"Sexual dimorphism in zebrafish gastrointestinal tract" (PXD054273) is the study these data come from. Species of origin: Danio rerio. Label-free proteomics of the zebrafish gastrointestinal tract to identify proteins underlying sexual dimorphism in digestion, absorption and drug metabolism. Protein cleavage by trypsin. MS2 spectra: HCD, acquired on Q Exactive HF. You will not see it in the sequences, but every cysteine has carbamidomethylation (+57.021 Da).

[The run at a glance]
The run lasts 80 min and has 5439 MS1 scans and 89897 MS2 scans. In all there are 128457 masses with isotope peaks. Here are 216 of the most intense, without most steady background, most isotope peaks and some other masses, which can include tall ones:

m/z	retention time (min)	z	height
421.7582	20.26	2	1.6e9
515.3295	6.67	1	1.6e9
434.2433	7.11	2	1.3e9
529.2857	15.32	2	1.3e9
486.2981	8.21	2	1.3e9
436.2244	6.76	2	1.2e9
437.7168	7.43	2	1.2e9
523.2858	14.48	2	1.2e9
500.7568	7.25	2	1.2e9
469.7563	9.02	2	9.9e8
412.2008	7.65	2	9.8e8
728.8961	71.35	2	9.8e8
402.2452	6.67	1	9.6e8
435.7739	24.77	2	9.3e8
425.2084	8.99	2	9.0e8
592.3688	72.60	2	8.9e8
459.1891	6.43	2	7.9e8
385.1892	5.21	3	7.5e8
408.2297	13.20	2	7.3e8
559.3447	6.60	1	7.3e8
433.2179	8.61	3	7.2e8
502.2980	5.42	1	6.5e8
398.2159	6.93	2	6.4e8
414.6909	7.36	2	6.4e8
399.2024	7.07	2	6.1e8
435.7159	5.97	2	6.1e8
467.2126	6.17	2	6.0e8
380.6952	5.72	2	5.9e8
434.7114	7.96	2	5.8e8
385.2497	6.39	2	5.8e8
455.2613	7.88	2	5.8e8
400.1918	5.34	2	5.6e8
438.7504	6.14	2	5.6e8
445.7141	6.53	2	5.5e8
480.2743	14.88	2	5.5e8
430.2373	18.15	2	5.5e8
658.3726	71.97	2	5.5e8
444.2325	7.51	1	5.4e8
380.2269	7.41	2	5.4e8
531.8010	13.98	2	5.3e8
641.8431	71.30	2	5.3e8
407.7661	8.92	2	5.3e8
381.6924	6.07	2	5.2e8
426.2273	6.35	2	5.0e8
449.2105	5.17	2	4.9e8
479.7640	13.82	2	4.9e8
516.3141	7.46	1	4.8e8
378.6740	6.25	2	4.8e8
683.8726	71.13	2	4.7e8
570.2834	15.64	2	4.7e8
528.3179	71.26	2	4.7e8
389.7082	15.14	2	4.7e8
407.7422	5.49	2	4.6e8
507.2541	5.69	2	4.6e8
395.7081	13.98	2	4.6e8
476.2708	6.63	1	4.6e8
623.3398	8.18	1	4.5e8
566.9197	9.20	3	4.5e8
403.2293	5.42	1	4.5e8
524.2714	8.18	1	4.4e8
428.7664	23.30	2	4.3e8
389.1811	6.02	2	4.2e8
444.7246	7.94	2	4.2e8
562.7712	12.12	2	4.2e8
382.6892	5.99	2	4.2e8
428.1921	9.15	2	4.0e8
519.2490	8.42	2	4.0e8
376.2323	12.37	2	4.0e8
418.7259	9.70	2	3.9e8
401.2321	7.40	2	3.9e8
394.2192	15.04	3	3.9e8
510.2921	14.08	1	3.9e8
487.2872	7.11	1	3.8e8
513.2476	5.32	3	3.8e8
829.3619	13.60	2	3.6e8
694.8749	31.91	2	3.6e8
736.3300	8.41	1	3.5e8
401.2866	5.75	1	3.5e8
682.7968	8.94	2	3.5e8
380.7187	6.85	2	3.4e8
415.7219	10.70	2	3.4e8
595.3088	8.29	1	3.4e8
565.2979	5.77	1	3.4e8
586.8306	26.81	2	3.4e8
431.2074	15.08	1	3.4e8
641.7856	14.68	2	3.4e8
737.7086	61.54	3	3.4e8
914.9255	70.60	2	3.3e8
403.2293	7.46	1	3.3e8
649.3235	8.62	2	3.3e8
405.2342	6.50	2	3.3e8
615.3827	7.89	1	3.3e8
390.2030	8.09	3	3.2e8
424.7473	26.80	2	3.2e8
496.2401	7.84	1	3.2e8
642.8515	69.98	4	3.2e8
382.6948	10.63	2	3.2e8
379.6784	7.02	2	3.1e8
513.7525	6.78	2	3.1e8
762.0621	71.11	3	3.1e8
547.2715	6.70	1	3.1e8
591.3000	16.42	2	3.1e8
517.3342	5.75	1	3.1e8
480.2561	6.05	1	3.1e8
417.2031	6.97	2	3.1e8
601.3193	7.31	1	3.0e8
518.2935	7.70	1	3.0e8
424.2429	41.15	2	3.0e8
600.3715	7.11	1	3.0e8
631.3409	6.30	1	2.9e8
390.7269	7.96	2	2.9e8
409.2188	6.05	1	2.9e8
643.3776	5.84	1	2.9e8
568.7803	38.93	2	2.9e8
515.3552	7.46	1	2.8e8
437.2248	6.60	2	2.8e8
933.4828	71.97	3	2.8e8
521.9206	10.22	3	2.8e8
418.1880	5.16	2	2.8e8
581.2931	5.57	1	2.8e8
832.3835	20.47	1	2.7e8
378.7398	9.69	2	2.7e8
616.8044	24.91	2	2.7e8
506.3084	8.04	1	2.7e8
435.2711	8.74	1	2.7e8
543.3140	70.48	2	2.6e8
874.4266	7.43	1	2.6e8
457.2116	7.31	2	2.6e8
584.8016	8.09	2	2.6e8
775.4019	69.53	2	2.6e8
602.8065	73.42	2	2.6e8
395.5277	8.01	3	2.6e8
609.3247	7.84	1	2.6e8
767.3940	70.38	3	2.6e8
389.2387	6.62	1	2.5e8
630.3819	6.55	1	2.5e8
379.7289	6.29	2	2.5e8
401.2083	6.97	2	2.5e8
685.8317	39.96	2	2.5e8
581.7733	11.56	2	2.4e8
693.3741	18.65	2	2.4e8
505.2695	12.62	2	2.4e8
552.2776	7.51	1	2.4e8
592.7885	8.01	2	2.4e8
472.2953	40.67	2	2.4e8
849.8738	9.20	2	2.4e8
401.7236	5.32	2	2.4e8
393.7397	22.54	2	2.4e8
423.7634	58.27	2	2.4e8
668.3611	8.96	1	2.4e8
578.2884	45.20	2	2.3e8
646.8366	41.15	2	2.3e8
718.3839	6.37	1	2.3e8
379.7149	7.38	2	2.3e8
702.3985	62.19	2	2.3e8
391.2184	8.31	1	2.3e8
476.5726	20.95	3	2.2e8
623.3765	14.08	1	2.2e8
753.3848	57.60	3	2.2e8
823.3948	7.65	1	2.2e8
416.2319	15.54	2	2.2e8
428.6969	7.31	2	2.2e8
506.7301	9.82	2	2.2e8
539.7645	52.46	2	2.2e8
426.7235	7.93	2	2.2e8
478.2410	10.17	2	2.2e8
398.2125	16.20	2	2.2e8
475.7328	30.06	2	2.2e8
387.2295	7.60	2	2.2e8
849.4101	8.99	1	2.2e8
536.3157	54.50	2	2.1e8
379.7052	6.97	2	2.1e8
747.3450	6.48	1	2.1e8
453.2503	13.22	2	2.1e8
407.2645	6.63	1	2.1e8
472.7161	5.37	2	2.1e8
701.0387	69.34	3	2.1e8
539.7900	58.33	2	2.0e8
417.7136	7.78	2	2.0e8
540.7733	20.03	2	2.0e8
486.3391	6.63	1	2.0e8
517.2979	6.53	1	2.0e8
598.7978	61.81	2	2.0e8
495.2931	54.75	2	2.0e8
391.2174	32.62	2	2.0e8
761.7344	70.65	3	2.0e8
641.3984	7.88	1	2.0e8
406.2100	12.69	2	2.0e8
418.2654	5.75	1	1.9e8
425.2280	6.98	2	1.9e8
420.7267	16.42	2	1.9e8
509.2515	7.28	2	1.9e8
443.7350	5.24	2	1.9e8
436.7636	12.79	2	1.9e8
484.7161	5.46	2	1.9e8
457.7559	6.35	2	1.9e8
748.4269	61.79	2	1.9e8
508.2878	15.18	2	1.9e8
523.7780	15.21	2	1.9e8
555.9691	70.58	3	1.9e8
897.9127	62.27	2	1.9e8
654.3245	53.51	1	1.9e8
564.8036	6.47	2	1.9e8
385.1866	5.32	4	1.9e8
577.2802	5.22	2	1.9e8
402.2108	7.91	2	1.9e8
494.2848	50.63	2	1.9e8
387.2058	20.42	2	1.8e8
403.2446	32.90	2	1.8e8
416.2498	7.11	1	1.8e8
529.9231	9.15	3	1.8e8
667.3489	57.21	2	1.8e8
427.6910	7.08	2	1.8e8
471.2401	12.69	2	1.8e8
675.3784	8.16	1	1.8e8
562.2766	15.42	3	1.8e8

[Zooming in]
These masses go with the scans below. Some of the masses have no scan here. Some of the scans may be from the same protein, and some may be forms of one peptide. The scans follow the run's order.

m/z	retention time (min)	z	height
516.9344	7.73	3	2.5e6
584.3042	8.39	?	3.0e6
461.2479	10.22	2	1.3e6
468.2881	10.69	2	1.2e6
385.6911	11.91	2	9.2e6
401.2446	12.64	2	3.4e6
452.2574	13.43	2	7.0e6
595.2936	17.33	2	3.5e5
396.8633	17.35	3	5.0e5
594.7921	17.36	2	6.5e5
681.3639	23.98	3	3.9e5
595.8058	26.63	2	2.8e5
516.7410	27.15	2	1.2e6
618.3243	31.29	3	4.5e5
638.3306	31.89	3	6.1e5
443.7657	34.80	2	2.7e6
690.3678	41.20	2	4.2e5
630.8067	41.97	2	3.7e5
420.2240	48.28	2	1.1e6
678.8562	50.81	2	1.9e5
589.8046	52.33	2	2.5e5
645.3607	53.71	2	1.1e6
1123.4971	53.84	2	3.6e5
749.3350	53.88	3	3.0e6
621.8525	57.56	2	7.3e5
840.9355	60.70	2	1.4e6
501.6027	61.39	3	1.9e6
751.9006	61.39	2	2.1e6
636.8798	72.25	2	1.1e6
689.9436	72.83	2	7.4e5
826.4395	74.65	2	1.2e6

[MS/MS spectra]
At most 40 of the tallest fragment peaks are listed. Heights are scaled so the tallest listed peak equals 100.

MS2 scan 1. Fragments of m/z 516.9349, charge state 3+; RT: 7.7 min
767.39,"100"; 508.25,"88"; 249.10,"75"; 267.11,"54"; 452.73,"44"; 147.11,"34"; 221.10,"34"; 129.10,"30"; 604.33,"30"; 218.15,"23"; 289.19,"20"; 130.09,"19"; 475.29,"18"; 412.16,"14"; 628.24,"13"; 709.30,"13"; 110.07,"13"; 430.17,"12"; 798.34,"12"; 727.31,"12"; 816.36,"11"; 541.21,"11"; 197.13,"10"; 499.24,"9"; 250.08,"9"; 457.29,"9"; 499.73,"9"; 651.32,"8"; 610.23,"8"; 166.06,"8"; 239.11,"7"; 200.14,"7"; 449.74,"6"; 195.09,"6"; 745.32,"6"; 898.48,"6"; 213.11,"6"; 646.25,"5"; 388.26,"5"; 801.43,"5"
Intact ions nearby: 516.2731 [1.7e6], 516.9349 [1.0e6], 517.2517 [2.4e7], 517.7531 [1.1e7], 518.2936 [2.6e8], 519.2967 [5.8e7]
Fragment assignments: 457.29 = y4+, 801.43 = y8+, 898.48 = y9+ +P, 449.74 = y9++, 195.09 = b2+ +GH, 651.32 = b7+, 110.07 = H immonium
Putative peptide: GHITGNAPDSAAPGKR (confidence 60%); or something else (confidence 40%)
Source protein: a variant or close relative of ADP-ribosylation factor guanine nucleotide-exchange factor 1 (brefeldin A-inhibited) (arfgef1, A0A2R8Q904), if the peptide is right

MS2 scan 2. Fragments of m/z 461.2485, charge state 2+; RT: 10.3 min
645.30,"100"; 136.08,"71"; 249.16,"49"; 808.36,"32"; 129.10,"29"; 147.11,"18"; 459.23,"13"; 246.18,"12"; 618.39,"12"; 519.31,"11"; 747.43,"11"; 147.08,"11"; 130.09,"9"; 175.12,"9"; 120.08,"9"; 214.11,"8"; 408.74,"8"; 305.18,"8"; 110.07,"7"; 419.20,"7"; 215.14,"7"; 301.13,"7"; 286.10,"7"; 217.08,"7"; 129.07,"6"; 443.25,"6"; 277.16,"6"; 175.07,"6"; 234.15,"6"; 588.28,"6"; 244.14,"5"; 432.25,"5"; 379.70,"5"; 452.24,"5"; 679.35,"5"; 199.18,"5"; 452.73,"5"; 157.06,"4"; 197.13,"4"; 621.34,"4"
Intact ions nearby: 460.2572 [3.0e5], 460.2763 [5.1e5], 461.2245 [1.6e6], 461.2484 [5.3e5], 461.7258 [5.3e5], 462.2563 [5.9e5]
Fragment assignments: 147.11 = y1+ +K, 234.15 = y2+ +S, 305.18 = y3+ +A, 519.31 = y5+ +TL, 618.39 = y6+ +V, 747.43 = y7+ +E, 175.07 = b2+ +SS, 129.10 = y1-H2O+, 130.09 = y1-NH3+, 157.06 = b2-H2O+, 286.10 = b3-H2O+, 147.08 = a2+, 452.73 = precursor-NH3++, 443.25 = internal EVTL
Putative peptide: SSEVTLASK (confidence 99%)
Source protein: Apolipoprotein B-100 (apobb.2, A0A8M1RMK1)

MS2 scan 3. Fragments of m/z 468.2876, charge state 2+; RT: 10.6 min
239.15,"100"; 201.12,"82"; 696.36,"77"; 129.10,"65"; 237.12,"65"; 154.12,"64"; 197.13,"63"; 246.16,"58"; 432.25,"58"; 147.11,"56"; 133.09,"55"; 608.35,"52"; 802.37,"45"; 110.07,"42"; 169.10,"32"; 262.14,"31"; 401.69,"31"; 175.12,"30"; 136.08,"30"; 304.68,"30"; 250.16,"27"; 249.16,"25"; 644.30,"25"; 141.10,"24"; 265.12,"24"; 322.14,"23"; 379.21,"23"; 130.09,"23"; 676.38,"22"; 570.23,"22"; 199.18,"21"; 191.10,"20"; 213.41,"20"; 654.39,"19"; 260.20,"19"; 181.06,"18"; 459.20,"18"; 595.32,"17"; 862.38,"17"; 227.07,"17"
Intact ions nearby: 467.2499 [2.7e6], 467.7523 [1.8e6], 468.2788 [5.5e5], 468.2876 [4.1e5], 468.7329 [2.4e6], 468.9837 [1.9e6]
Fragment assignments: 147.11 = y1+ +K, 260.20 = y2+ +I, 654.39 = y6+, 169.10 = b2+ +PA, 676.38 = b7+, 129.10 = y1-H2O+, 130.09 = y1-NH3+, 250.16 = y5-H2O++, 141.10 = a2+, 110.07 = H immonium
Putative peptide: PALHSAVIK (confidence 98%)
Source protein: Apolipoprotein B-100 (apobb.2, A0A8M1RMK1)

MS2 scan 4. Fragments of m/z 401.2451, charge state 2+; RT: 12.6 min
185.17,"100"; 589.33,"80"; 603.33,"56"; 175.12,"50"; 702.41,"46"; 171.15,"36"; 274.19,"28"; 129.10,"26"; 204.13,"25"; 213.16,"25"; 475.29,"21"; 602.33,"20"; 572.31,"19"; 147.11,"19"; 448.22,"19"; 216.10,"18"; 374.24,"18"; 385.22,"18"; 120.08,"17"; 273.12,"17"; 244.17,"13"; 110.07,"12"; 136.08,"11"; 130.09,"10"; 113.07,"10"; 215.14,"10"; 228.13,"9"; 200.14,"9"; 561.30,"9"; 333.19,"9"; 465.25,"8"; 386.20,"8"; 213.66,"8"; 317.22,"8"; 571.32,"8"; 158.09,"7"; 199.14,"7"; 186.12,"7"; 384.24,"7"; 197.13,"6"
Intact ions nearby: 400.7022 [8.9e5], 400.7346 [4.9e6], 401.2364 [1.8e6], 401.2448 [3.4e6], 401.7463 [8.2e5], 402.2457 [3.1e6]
Fragment assignments: 147.11 = y1+ +K, 204.13 = y2+ +G, 317.22 = y3+ +I, 374.24 = y4+ +G, 475.29 = y5+ +T, 589.33 = y6+ +N, 702.41 = y7+ +L, 213.16 = b2+ +VL, 129.10 = y1-H2O+, 130.09 = y1-NH3+, 186.12 = y2-H2O+, 571.32 = y6-H2O+, 572.31 = y6-NH3+, 185.17 = a2+, 200.14 = internal LN-CO, 216.10 = internal NT, 228.13 = internal LN, 273.12 = internal NTG, 386.20 = internal LNTG
Putative peptide: VLNTGIGK (confidence 99%)
Source protein: Apolipoprotein B-100 (apobb.2, A0A8M1RMK1)

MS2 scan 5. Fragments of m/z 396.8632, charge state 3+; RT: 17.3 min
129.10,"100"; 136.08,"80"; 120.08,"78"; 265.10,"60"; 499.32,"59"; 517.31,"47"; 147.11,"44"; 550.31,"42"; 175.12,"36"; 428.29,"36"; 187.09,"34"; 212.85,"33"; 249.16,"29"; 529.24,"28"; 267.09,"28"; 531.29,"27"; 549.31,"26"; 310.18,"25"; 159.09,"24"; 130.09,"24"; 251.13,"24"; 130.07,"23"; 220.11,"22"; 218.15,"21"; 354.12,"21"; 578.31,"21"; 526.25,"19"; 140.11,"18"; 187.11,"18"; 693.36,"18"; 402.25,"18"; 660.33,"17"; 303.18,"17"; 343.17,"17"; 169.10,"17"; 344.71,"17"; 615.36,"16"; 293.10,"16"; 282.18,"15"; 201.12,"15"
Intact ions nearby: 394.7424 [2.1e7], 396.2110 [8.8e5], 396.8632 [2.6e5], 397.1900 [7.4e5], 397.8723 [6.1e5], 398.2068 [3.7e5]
Fragment assignments: 175.12 = y1+ +R, 303.18 = y2+ +Q, 402.25 = y3+ +V, 531.29 = y4+ +E, 660.33 = y5+ +E, 343.17 = b3+ +RDA, 159.09 = W immonium
Putative peptide: RDAWEEVQR (confidence 99%)
Source protein: ADP-ribosylation factor guanine nucleotide-exchange factor 1 (brefeldin A-inhibited) (arfgef1, A0A2R8Q904)

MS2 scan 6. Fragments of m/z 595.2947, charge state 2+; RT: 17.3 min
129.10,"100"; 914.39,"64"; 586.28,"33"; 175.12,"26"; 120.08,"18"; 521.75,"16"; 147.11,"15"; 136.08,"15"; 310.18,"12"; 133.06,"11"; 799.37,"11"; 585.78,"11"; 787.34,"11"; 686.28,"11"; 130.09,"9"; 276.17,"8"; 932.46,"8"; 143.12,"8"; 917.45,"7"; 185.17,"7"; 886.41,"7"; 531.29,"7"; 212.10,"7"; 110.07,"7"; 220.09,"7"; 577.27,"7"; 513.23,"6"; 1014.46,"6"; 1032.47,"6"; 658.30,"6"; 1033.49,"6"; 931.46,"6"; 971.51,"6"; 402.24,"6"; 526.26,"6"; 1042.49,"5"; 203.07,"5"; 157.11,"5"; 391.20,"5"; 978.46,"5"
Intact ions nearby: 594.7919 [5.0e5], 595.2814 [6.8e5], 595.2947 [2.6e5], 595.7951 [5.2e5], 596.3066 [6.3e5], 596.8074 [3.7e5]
Fragment assignments: 175.12 = y1+ +R, 402.24 = y3+ +VQ, 531.29 = y4+ +E, 917.45 = y7+ +AWE, 1032.47 = y8+ +D, 658.30 = b5+, 787.34 = b6+ +E, 886.41 = b7+ +V, 1014.46 = b8+ +Q, 157.11 = y1-H2O+, 585.78 = precursor-H2O++, 586.28 = precursor-NH3++
Putative peptide: RDAWEEVQR selected as M+1 (confidence 99%)
Source protein: ADP-ribosylation factor guanine nucleotide-exchange factor 1 (brefeldin A-inhibited) (arfgef1, A0A2R8Q904)

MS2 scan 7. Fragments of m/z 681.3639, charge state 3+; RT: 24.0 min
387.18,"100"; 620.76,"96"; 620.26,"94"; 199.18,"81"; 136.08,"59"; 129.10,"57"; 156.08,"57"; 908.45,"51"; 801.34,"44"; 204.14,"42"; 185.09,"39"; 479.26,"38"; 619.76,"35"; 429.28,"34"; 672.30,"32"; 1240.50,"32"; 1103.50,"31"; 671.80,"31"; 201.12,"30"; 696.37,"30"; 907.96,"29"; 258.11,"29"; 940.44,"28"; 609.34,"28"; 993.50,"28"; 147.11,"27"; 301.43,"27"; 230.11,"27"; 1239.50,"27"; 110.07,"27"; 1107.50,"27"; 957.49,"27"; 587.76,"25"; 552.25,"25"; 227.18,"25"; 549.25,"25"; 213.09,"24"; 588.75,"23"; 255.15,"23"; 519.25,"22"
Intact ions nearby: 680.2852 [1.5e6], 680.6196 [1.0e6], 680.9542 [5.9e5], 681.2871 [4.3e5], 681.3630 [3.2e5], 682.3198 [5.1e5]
Fragment assignments: 147.11 = y1+ +K, 429.28 = y4+ +PGK, 957.49 = y9+, 479.26 = y9++, 907.96 = y18++, 227.18 = b2+ +LI, 129.10 = y1-H2O+, 199.18 = a2+, 110.07 = H immonium, 136.08 = Y immonium
Putative peptide: LIAYGHLTGSAPDNTTPGKK selected as M+1 (confidence 60%); or something else (confidence 40%)
Source protein: ADP-ribosylation factor guanine nucleotide-exchange factor 1 (brefeldin A-inhibited) (arfgef1, A0A2R8Q904), if the peptide is right

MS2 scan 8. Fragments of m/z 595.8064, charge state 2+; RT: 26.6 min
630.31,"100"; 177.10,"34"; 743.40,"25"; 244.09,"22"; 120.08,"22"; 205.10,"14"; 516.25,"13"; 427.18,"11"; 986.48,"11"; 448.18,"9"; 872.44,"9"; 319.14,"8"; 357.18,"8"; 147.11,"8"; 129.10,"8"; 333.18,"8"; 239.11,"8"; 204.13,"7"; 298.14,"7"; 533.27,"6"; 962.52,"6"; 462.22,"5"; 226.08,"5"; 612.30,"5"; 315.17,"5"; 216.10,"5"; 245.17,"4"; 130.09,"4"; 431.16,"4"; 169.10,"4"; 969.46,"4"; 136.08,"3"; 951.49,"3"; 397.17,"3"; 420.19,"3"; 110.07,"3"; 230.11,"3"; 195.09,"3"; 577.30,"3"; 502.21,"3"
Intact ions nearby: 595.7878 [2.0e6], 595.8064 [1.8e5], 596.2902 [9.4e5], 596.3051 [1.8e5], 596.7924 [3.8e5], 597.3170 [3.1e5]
Fragment assignments: 147.11 = y1+ +K, 951.49 = y8+, 239.11 = b2+ +TH, 129.10 = y1-H2O+, 130.09 = y1-NH3+, 110.07 = H immonium, 120.08 = F immonium
Putative peptide: THEMFVNAIK selected as M+1 (confidence 25%); or GASPTKLDSEGK selected as M+1 (confidence 5%); or something else (confidence 70%)
Source protein: a variant or close relative of ADP-ribosylation factor guanine nucleotide-exchange factor 1 (brefeldin A-inhibited) (arfgef1, A0A2R8Q904), if the peptide is right

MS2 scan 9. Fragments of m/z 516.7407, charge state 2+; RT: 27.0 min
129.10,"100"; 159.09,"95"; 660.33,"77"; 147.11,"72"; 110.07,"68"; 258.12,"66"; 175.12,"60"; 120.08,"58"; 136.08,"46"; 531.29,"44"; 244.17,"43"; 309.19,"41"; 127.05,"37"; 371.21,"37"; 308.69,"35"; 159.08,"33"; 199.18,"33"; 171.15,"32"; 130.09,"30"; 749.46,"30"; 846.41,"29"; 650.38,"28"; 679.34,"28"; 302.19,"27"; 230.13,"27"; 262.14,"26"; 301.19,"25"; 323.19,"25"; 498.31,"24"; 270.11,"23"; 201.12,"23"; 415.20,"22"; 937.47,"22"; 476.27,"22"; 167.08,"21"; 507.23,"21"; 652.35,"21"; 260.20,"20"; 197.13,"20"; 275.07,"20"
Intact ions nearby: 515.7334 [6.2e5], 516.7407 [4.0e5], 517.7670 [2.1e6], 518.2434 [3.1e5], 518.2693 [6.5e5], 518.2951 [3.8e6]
Against scan 5, this peptide measures about 156.10 Da lighter. Shared peaks include that scan's y1+, y4+ and y5+.
Fragment assignments: 175.12 = y1+ +R, 531.29 = y4+ +EVQ, 660.33 = y5+ +E, 846.41 = y6+ +W, 415.20 = y6-NH3++, 159.08 = a2+, 159.09 = W immonium
Putative peptide: DAWEEVQR (confidence 99%)
Source protein: ADP-ribosylation factor guanine nucleotide-exchange factor 1 (brefeldin A-inhibited) (arfgef1, A0A2R8Q904)

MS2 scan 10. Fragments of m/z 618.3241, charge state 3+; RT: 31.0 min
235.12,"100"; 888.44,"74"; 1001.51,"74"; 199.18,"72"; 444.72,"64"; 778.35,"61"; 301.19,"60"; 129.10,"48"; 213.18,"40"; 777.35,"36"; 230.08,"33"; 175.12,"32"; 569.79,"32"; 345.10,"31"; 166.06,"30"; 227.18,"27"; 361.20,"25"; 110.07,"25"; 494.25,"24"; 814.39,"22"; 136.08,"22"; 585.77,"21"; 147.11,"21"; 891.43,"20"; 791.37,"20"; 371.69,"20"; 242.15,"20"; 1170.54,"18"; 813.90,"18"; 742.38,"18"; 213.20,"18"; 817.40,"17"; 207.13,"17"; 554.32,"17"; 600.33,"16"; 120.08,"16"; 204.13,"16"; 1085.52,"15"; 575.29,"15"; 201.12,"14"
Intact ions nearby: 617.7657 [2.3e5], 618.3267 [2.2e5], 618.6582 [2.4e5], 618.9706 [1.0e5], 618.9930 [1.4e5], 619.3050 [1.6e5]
Fragment assignments: 147.11 = y1+ +K, 204.13 = y2+ +G, 301.19 = y3+ +P, 742.38 = y8+, 371.69 = y8++, 1085.52 = y12+, 813.90 = y17++, 227.18 = b2+ +LI, 129.10 = y1-H2O+, 199.18 = a2+, 110.07 = H immonium, 136.08 = Y immonium
Putative peptide: LIAYGHITGNAPDSAAPGK (confidence 90%)
Source protein: a variant or close relative of ADP-ribosylation factor guanine nucleotide-exchange factor 1 (brefeldin A-inhibited) (arfgef1, A0A2R8Q904)

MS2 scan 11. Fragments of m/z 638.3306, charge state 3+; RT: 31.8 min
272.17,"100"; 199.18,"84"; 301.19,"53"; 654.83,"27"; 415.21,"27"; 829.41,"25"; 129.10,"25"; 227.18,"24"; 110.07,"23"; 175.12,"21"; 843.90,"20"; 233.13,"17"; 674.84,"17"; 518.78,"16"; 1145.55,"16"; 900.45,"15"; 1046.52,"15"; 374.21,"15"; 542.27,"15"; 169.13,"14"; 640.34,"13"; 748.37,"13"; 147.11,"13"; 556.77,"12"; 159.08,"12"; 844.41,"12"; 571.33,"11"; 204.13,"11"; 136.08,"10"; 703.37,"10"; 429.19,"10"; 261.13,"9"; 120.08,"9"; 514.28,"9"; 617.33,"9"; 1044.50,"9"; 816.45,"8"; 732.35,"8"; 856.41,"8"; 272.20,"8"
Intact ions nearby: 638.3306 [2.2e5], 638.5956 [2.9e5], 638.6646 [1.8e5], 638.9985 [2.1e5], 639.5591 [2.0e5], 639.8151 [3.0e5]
Fragment assignments: 147.11 = y1+ +K, 204.13 = y2+ +G, 301.19 = y3+ +P, 617.33 = y6+ +NTT, 732.35 = y7+ +D, 829.41 = y8+ +P, 415.21 = y8++, 900.45 = y9+ +A, 1044.50 = y11+ +GS, 1145.55 = y12+ +T, 843.90 = y17++, 227.18 = b2+ +LI, 129.10 = y1-H2O+, 199.18 = a2+, 159.08 = internal TG, 429.19 = internal AYGH, 110.07 = H immonium, 136.08 = Y immonium
Putative peptide: LIAYGHLTGSAPDNTTPGK (confidence 99%)
Source protein: ADP-ribosylation factor guanine nucleotide-exchange factor 1 (brefeldin A-inhibited) (arfgef1, A0A2R8Q904)

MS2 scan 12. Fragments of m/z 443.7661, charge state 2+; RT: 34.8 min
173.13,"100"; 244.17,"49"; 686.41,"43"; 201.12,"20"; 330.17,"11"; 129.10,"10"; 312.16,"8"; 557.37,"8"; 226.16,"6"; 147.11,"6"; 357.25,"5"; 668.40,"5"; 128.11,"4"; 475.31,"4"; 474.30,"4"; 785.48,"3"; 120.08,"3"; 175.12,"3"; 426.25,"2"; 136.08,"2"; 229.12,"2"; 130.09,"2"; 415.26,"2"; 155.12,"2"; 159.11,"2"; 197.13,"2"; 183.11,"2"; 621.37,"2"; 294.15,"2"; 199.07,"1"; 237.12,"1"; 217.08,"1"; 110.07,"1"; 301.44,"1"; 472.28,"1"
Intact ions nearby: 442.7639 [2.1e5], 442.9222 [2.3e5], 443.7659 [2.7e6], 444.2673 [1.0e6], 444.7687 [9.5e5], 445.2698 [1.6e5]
Fragment assignments: 147.11 = y1+ +K, 244.17 = y2+ +P, 357.25 = y3+ +L, 557.37 = y5+ +SL, 686.41 = y6+ +E, 785.48 = y7+ +V, 201.12 = b2+ +TV, 330.17 = b3+ +E, 129.10 = y1-H2O+, 130.09 = y1-NH3+, 226.16 = y2-H2O+, 668.40 = y6-H2O+, 183.11 = b2-H2O+, 312.16 = b3-H2O+, 173.13 = a2+, 199.07 = internal ES-H2O, 217.08 = internal ES, 229.12 = internal VE
Putative peptide: TVESLLPK (confidence 99%)
Source protein: Surfactant protein Bb (sftpbb, B8JK19)

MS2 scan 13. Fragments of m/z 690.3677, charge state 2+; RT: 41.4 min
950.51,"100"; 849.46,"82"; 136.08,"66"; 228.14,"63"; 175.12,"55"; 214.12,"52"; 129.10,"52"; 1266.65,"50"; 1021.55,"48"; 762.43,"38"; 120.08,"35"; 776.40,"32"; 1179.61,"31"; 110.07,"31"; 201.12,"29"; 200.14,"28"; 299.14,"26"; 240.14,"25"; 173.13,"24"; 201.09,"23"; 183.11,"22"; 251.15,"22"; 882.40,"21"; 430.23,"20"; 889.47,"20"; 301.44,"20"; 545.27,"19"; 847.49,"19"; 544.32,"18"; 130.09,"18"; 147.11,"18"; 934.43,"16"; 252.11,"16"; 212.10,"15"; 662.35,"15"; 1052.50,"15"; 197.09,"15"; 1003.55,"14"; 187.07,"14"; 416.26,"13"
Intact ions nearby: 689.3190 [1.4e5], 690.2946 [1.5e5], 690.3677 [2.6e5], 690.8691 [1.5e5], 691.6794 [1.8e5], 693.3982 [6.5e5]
Fragment assignments: 175.12 = y1+ +R, 416.26 = y3+ +QL, 544.32 = y4+ +Q, 762.43 = y6+ +AF, 849.46 = y7+ +S, 950.51 = y8+ +T, 1021.55 = y9+ +A, 1179.61 = y11+ +GT, 1266.65 = y12+ +S, 201.12 = b2+ +IS, 430.23 = b5+ +GTA, 1003.55 = y9-H2O+, 183.11 = b2-H2O+, 240.14 = b3-H2O+, 173.13 = a2+, 120.08 = F immonium
Putative peptide: ISGTATSAFQQLR (confidence 99%)
Source protein: Apolipoprotein B-100 (apobb.2, A0A8M1RMK1)

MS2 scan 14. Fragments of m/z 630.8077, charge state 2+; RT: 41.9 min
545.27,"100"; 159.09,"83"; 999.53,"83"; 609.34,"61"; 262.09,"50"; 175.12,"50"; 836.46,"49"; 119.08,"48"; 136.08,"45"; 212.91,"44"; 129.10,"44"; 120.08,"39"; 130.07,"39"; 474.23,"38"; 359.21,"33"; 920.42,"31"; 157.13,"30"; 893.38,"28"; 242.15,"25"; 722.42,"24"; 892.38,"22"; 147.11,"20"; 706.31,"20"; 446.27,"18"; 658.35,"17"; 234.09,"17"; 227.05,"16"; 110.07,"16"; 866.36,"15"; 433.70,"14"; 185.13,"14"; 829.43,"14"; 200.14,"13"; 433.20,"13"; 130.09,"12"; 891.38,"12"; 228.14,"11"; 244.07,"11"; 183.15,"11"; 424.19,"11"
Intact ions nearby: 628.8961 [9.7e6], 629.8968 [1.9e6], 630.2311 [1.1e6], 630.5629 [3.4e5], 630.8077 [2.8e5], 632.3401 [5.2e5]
Fragment assignments: 175.12 = y1+ +R, 446.27 = y4+ +LAS, 609.34 = y5+ +Y, 722.42 = y6+ +I, 836.46 = y7+ +N, 999.53 = y8+ +Y, 262.09 = b2+ +TC, 244.07 = b2-H2O+, 234.09 = a2+, 136.08 = Y immonium
Putative peptide: TCYNIYLASR (confidence 99%)
Source protein: a variant or close relative of ADP-ribosylation factor guanine nucleotide-exchange factor 1 (brefeldin A-inhibited) (arfgef1, A0A2R8Q904)

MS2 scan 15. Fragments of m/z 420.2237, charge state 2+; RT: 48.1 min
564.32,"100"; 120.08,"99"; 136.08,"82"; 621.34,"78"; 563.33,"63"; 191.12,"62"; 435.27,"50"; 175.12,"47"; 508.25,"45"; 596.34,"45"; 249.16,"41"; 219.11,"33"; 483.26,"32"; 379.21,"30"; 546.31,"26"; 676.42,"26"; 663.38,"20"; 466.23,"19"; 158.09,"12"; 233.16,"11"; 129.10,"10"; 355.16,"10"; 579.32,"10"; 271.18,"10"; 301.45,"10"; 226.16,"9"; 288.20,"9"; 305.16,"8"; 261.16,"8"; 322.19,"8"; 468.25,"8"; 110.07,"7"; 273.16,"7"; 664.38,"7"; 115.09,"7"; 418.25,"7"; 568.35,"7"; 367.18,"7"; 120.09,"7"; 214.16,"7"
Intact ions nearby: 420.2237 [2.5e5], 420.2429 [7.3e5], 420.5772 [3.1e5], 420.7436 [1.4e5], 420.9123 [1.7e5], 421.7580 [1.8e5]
Fragment assignments: 175.12 = y1+ +R, 322.19 = y2+ +F, 379.21 = y3+ +G, 508.25 = y4+ +E, 621.34 = y5+ +L, 219.11 = b2+ +AF, 158.09 = y1-NH3+, 305.16 = y2-NH3+, 191.12 = a2+, 120.08 = F immonium
Putative peptide: AFLEGFR (confidence 99%)
Source protein: a variant or close relative of ADP-ribosylation factor guanine nucleotide-exchange factor 1 (brefeldin A-inhibited) (arfgef1, A0A2R8Q904)
Probable co-eluting peptide: KPEQIVEFLR/3 at m/z 420.24, with 226.16 = b2+, 288.20 = y2+, 435.27 = y3+, 483.26 = b4+, 564.32 = y4+, 596.34 = b5+, 663.38 = y5+

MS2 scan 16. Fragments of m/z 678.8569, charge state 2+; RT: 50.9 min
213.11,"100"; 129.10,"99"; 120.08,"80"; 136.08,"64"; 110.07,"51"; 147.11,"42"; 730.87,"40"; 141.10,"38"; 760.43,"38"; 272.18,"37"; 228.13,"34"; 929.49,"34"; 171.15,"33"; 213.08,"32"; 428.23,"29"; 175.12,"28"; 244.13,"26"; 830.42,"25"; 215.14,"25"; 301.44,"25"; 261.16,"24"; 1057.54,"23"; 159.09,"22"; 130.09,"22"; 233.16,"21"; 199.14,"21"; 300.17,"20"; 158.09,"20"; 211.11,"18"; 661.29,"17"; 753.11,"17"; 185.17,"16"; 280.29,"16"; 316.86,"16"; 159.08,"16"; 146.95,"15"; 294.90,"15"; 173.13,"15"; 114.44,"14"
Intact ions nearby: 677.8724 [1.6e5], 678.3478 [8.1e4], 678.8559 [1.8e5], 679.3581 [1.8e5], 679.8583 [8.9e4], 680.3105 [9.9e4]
Fragment assignments: 147.11 = y1+ +K, 261.16 = y2+ +N, 830.42 = y7+, 929.49 = y8+ +V, 1057.54 = y9+ +Q, 300.17 = b2+ +IW, 428.23 = b3+ +Q, 129.10 = y1-H2O+, 130.09 = y1-NH3+, 244.13 = y2-NH3+, 272.18 = a2+, 110.07 = H immonium, 120.08 = F immonium, 159.09 = W immonium
Putative peptide: IWQVIGDHFNK (confidence 99%)
Source protein: a variant or close relative of ADP-ribosylation factor guanine nucleotide-exchange factor 1 (brefeldin A-inhibited) (arfgef1, A0A2R8Q904)

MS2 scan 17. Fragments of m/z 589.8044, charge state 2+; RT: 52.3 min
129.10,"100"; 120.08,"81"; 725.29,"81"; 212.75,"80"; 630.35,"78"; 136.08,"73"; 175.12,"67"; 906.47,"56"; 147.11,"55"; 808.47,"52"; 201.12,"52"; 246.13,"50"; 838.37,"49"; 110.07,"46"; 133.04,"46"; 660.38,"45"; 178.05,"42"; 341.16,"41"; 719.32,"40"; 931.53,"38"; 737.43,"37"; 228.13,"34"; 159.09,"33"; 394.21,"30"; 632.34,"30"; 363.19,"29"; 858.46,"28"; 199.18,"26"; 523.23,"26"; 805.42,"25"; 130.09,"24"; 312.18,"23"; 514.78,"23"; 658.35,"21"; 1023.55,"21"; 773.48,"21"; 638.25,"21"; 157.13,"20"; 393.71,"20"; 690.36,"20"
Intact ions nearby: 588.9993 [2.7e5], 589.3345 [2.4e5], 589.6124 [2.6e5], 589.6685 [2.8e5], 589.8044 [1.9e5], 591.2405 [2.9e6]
Fragment assignments: 175.12 = y1+ +R, 660.38 = y5+, 773.48 = y6+ +I, 931.53 = y8+ +SA, 133.04 = a1+
Putative peptide: CSSAIMQIIR (confidence 75%); or something else (confidence 25%)
Source protein: Apolipoprotein B-100 (apobb.2, A0A8M1RMK1), if the peptide is right
Probable co-eluting peptide: KGVNLPGAAVDLPAVSEK/3 at m/z 589.00, with 147.11 = y1+, 363.19 = y3+, 630.35 = y6+, 737.43 = b8+, 808.47 = b9+, 858.46 = y8+

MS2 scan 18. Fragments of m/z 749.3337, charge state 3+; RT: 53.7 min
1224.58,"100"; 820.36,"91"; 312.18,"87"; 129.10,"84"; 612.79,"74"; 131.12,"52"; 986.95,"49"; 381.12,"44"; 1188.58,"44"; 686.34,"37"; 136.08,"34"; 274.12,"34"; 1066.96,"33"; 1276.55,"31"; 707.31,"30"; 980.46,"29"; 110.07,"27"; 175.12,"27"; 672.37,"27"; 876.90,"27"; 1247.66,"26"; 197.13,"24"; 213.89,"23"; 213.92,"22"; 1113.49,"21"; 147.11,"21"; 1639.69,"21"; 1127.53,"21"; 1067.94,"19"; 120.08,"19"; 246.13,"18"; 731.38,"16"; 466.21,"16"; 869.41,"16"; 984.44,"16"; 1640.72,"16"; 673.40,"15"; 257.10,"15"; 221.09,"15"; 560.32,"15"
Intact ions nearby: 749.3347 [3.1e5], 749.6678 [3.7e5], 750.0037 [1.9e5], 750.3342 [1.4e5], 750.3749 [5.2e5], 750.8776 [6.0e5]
Fragment assignments: 147.11 = y1+ +K, 197.13 = y3++ +FV, 869.41 = y7+, 984.44 = y8+ +D, 1113.49 = y9+ +E, 1276.55 = y10+ +Y, 707.31 = y11++ +H, 1639.69 = y13+ +PE, 820.36 = y13++, 876.90 = y14++ +L, 986.95 = y16++ +GY, 1066.96 = y17++ +C, 274.12 = b2+ +IC, 129.10 = y1-H2O+, 686.34 = b6-H2O+, 246.13 = a2+, 221.09 = internal GY, 381.12 = internal CGY, 110.07 = H immonium, 120.08 = F immonium, 136.08 = Y immonium
Putative peptide: ICGYLPEHYEDTCNTFVK (confidence 99%)
Source protein: Surfactant protein Bb (sftpbb, B8JK19)

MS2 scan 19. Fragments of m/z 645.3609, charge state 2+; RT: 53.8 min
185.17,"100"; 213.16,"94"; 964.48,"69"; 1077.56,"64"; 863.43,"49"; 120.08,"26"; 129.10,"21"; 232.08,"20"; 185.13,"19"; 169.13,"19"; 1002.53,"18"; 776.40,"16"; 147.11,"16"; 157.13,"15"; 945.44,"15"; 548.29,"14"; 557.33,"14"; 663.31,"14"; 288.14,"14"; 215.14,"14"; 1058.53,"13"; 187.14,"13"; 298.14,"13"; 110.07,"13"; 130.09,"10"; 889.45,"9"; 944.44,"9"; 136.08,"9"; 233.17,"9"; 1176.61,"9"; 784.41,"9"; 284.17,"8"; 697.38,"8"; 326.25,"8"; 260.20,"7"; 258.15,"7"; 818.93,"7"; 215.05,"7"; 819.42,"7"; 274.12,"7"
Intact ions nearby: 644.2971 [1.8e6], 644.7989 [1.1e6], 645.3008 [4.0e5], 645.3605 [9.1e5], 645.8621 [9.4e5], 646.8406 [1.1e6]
Fragment assignments: 147.11 = y1+ +K, 548.29 = y4+ +CLQ, 663.31 = y5+ +D, 776.40 = y6+ +L, 863.43 = y7+ +S, 964.48 = y8+ +T, 1077.56 = y9+ +I, 213.16 = b2+ +IV, 326.25 = b3+ +I, 129.10 = y1-H2O+, 130.09 = y1-NH3+, 258.15 = y2-NH3+, 185.17 = a2+, 187.14 = internal IT-CO, 215.14 = internal IT, 274.12 = internal CL
Putative peptide: IVITSLDCLQK (confidence 99%)
Source protein: ADP-ribosylation factor guanine nucleotide-exchange factor 1 (brefeldin A-inhibited) (arfgef1, A0A2R8Q904)

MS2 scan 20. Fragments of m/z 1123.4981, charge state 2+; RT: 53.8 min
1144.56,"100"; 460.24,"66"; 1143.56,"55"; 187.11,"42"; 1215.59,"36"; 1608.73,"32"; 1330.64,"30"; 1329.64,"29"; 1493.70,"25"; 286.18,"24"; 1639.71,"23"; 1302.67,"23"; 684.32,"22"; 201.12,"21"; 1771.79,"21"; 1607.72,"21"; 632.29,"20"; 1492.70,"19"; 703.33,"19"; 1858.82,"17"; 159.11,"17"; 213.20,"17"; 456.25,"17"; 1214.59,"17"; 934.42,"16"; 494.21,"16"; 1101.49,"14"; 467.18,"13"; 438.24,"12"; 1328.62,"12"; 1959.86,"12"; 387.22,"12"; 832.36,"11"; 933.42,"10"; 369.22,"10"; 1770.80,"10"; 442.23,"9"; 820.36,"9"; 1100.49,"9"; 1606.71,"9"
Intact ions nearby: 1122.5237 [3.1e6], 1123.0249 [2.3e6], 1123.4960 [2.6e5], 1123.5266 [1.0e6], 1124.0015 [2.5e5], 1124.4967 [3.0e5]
Fragment assignments: 1639.71 = y13+, 820.36 = y13++, 494.21 = b4+
Putative peptide: ICGYLPEHYEDTCNTFVK (confidence 60%); or something else (confidence 40%)
Source protein: Surfactant protein Bb (sftpbb, B8JK19), if the peptide is right

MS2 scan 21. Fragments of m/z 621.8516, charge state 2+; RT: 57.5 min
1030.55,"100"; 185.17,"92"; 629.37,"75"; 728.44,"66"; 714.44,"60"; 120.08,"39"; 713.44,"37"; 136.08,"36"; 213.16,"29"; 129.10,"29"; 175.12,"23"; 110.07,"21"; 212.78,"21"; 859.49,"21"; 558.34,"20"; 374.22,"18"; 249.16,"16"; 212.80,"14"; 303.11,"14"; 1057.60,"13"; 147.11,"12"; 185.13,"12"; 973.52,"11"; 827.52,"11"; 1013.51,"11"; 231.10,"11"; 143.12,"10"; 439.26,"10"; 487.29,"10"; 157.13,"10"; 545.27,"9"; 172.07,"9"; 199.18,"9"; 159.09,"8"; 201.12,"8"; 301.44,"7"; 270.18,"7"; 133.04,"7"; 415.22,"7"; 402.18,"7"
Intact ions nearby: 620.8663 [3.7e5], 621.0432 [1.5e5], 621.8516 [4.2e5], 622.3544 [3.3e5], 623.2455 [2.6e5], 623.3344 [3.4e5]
Fragment assignments: 175.12 = y1+ +R, 374.22 = y4+ +GAA, 558.34 = y6+ +AL, 629.37 = y7+ +A, 728.44 = y8+ +V, 859.49 = y9+ +M, 973.52 = y10+ +N, 1030.55 = y11+ +G, 213.16 = b2+ +VI, 270.18 = b3+ +G, 1013.51 = y11-NH3+, 185.17 = a2+, 157.13 = internal AL-CO, 172.07 = internal GN, 185.13 = internal AL, 303.11 = internal GNM, 402.18 = internal GNMV
Putative peptide: VIGNMVAALGAAR (confidence 99%)
Source protein: Apolipoprotein B-100 (apobb.2, A0A8M1RMK1)

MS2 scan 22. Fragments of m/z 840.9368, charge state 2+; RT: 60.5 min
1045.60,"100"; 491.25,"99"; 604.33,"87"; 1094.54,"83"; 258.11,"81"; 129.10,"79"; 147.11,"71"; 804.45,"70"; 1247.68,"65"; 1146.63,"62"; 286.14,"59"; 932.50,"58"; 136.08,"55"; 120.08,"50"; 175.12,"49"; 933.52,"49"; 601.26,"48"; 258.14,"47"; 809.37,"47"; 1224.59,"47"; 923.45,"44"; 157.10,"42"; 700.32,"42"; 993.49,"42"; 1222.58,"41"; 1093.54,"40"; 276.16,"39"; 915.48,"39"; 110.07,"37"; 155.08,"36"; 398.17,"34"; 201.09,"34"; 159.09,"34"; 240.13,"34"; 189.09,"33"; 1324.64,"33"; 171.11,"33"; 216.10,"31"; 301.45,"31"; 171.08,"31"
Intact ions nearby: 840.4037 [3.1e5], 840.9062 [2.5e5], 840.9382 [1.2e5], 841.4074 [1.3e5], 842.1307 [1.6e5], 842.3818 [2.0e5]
Fragment assignments: 147.11 = y1+ +K, 276.16 = y2+ +E, 491.25 = y4+ +SQ, 604.33 = y5+ +L, 804.45 = y7+ +SI, 932.50 = y8+ +Q, 1045.60 = y9+ +L, 1146.63 = y10+ +T, 1247.68 = y11+ +T, 189.09 = b2+ +TS, 129.10 = y1-H2O+, 258.14 = y2-H2O+, 915.48 = y8-NH3+, 171.08 = b2-H2O+, 258.11 = b3-H2O+, 216.10 = internal QS
Putative peptide: TSSGTTTLQSILSQEK (confidence 99%)
Source protein: Apolipoprotein B-100 (apobb.2, A0A8M1RMK1)

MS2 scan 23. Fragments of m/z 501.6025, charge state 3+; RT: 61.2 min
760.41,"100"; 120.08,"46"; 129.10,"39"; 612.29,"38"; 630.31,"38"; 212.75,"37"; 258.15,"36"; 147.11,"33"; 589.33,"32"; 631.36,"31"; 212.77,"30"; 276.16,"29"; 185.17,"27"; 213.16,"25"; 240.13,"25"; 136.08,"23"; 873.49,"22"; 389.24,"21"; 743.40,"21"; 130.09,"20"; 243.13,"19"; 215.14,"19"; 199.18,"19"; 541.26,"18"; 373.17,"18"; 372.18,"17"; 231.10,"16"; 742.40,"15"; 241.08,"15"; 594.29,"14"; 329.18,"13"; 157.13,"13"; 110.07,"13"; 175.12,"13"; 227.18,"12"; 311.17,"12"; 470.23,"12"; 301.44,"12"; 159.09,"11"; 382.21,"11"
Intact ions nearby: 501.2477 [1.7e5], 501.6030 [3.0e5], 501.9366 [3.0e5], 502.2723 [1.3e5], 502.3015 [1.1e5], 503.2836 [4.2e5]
Fragment assignments: 147.11 = y1+ +K, 276.16 = y2+ +E, 389.24 = y3+ +L, 631.36 = y5+ +EL, 760.41 = y6+ +E, 873.49 = y7+ +I, 382.21 = y10+++ +EAA, 258.15 = b2+ +EK, 630.31 = b6+, 743.40 = b7+ +I, 129.10 = y1-H2O+, 130.09 = y1-NH3+, 742.40 = y6-H2O+, 240.13 = b2-H2O+, 470.23 = b4-H2O+, 541.26 = b5-H2O+, 612.29 = b6-H2O+, 199.18 = internal LL-CO, 215.14 = internal IE-CO, 227.18 = internal LL, 231.10 = internal TE, 243.13 = internal IE, 372.18 = internal IEE, 373.17 = internal TEAA
Putative peptide: EKTEAAIEELLEK (confidence 99%)
Source protein: Surfactant protein Bb (sftpbb, B8JK19)

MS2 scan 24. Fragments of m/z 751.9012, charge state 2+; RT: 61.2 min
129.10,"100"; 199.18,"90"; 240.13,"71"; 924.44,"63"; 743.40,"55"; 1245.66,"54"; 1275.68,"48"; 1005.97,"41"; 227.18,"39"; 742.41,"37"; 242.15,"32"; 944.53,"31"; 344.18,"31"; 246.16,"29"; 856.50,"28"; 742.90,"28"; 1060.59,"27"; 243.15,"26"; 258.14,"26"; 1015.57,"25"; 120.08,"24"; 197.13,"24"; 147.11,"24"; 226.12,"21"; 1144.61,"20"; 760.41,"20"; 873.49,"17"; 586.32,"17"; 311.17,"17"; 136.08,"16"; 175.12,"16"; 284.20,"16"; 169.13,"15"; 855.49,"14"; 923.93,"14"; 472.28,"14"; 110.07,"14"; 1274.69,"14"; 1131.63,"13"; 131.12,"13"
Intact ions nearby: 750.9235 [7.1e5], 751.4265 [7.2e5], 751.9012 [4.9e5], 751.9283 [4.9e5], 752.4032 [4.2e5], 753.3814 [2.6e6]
Same neutral mass as scan 23, at another charge and at about the same time. The peaks in common include scan 23's b2+, b7+, y1+, y6+ and y7+.
Fragment assignments: 147.11 = y1+ +K, 760.41 = y6+, 873.49 = y7+ +I, 944.53 = y8+ +A, 1015.57 = y9+ +A, 1144.61 = y10+ +E, 1245.66 = y11+ +T, 258.14 = b2+ +EK, 743.40 = b7+, 129.10 = y1-H2O+, 742.41 = y6-H2O+, 855.49 = y7-H2O+, 240.13 = b2-H2O+, 742.90 = precursor-H2O++
Putative peptide: EKTEAAIEELLEK (confidence 99%)
Source protein: Surfactant protein Bb (sftpbb, B8JK19)

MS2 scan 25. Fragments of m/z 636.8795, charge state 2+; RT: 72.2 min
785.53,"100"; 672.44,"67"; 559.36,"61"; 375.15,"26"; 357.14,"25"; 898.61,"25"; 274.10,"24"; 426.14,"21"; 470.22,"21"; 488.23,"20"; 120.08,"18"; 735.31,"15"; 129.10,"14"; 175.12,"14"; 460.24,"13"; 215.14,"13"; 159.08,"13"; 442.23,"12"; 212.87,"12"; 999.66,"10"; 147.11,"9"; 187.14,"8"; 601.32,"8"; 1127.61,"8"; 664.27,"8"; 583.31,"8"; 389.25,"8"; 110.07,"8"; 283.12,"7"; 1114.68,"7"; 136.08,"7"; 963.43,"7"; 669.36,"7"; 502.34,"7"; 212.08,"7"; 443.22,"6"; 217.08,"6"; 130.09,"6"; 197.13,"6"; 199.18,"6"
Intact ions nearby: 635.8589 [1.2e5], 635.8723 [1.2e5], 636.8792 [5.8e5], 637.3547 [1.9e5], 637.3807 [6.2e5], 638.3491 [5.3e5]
Fragment assignments: 175.12 = y1+ +R, 389.25 = y3+ +LT, 502.34 = y4+ +L, 559.36 = y5+ +G, 672.44 = y6+ +I, 785.53 = y7+ +I, 898.61 = y8+ +I, 999.66 = y9+ +T, 1114.68 = y10+ +D, 159.08 = b2+ +TG, 274.10 = b3+ +D, 375.15 = b4+ +T, 488.23 = b5+ +I, 601.32 = b6+ +I, 357.14 = b4-H2O+, 470.22 = b5-H2O+, 583.31 = b6-H2O+, 460.24 = a5+, 187.14 = internal TI-CO, 197.13 = internal TI-H2O, 215.14 = internal TI, 217.08 = internal DT
Putative peptide: TGDTIIIGLLTR (confidence 99%)
Source protein: Apolipoprotein B-100 (apobb.2, A0A8M1RMK1)

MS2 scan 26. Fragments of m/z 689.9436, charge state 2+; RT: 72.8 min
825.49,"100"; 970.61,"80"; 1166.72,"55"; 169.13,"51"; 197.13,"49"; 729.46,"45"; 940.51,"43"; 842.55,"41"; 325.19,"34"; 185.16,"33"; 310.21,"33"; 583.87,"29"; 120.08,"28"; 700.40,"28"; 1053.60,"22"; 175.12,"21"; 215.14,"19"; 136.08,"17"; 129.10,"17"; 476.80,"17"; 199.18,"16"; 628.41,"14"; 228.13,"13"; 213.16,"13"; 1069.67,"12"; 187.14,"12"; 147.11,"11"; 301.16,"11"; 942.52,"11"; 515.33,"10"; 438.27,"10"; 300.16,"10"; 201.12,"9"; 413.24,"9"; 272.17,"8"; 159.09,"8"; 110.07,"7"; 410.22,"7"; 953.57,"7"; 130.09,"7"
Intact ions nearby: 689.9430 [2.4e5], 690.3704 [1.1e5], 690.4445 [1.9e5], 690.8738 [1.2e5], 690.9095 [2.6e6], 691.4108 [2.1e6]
Fragment assignments: 175.12 = y1+ +R, 515.33 = y4+ +NLL, 628.41 = y5+ +I, 729.46 = y6+ +T, 842.55 = y7+ +I, 970.61 = y8+ +Q, 1069.67 = y9+ +V, 1166.72 = y10+ +P, 583.87 = y10++, 213.16 = b2+ +IV, 310.21 = b3+ +P, 953.57 = y8-NH3+, 476.80 = y8-H2O++, 185.16 = a2+, 169.13 = internal VP-CO, 187.14 = internal IT-CO, 197.13 = internal VP, 215.14 = internal IT, 228.13 = internal VQ, 325.19 = internal PVQ, 438.27 = internal PVQI
Putative peptide: IVPVQITINLLR (confidence 99%)
Source protein: UMP-CMP kinase (cmpk, Q7ZWE9)

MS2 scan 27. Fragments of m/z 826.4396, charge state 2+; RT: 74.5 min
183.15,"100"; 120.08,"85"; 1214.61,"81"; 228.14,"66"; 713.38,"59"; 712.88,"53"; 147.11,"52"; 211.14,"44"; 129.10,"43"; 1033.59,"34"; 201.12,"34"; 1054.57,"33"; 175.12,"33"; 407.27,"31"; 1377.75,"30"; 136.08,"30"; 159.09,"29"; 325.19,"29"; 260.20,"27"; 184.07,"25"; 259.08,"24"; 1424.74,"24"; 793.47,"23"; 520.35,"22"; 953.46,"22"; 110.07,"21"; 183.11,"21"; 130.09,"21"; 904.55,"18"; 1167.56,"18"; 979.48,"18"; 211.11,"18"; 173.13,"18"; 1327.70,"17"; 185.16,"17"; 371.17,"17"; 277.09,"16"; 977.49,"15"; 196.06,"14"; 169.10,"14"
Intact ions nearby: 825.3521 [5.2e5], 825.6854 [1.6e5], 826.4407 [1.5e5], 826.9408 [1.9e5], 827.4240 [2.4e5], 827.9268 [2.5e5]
Fragment assignments: 147.11 = y1+ +K, 260.20 = y2+ +I, 407.27 = y3+ +F, 520.35 = y4+ +L, 793.47 = y6+ +CL, 1054.57 = y8+ +NF, 1214.61 = y9+ +C, 1327.70 = y10+ +I, 1424.74 = y11+ +P, 712.88 = y11++, 228.14 = b2+ +IN, 325.19 = b3+ +P, 129.10 = y1-H2O+, 130.09 = y1-NH3+, 211.11 = b2-NH3+, 183.15 = internal PI-CO, 211.14 = internal PI, 371.17 = internal PIC, 120.08 = F immonium, 713.38 = y11++ M+1
Putative peptide: INPICNFCLLFIK (confidence 99%)
Source protein: Surfactant protein Bb (sftpbb, B8JK19)

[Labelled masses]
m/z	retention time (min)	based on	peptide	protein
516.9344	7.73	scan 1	GHITGNAPDSAAPGKR (uncertain)	a variant or close relative of arfgef1, if the peptide is right
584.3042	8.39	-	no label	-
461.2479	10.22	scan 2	SSEVTLASK	apobb.2
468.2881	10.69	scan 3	PALHSAVIK	apobb.2
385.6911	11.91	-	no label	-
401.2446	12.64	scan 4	VLNTGIGK	apobb.2
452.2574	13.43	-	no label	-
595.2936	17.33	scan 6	RDAWEEVQR selected as M+1	arfgef1
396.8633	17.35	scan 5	RDAWEEVQR	arfgef1
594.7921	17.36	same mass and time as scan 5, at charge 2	RDAWEEVQR	arfgef1
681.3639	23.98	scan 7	LIAYGHLTGSAPDNTTPGKK selected as M+1 (uncertain)	arfgef1, if the peptide is right
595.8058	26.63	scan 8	THEMFVNAIK selected as M+1 (only a guess)	a variant or close relative of arfgef1, if the peptide is right
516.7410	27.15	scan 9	DAWEEVQR	arfgef1
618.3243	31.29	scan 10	LIAYGHITGNAPDSAAPGK	a variant or close relative of arfgef1
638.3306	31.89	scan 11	LIAYGHLTGSAPDNTTPGK	arfgef1
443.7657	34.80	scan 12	TVESLLPK	sftpbb
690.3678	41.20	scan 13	ISGTATSAFQQLR	apobb.2
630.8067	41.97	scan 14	TCYNIYLASR	a variant or close relative of arfgef1
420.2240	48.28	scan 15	AFLEGFR	a variant or close relative of arfgef1
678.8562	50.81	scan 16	IWQVIGDHFNK	a variant or close relative of arfgef1
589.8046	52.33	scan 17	CSSAIMQIIR (uncertain)	apobb.2, if the peptide is right
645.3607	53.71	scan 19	IVITSLDCLQK	arfgef1
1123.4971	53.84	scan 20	ICGYLPEHYEDTCNTFVK (uncertain)	sftpbb, if the peptide is right
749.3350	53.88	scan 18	ICGYLPEHYEDTCNTFVK	sftpbb
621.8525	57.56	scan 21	VIGNMVAALGAAR	apobb.2
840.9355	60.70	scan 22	TSSGTTTLQSILSQEK	apobb.2
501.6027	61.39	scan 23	EKTEAAIEELLEK	sftpbb
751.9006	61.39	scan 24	EKTEAAIEELLEK	sftpbb
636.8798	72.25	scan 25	TGDTIIIGLLTR	apobb.2
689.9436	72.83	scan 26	IVPVQITINLLR	cmpk
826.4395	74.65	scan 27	INPICNFCLLFIK	sftpbb

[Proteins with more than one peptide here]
- Scans 2, 3, 4, 13, 21, 22 and 25: 7 peptides of Apolipoprotein B-100 (apobb.2, A0A8M1RMK1). These scans cover residues 456-477, 1073-1084, 1489-1504, 1987-1995, 2010-2017 and 2307-2319 of its 2633 residues. Scan 17 may belong here too.
- Scans 5, 6, 9, 10, 11, 14, 15, 16 and 19: 8 peptides of ADP-ribosylation factor guanine nucleotide-exchange factor 1 (brefeldin A-inhibited) (arfgef1, A0A2R8Q904) or of its close relatives. Scans 1, 7 and 8 may belong here too.
- Scans 12, 18, 23, 24 and 27: 4 peptides of Surfactant protein Bb (sftpbb, B8JK19). These scans cover residues 148-199 of its 317 residues. Scan 20 may belong here too.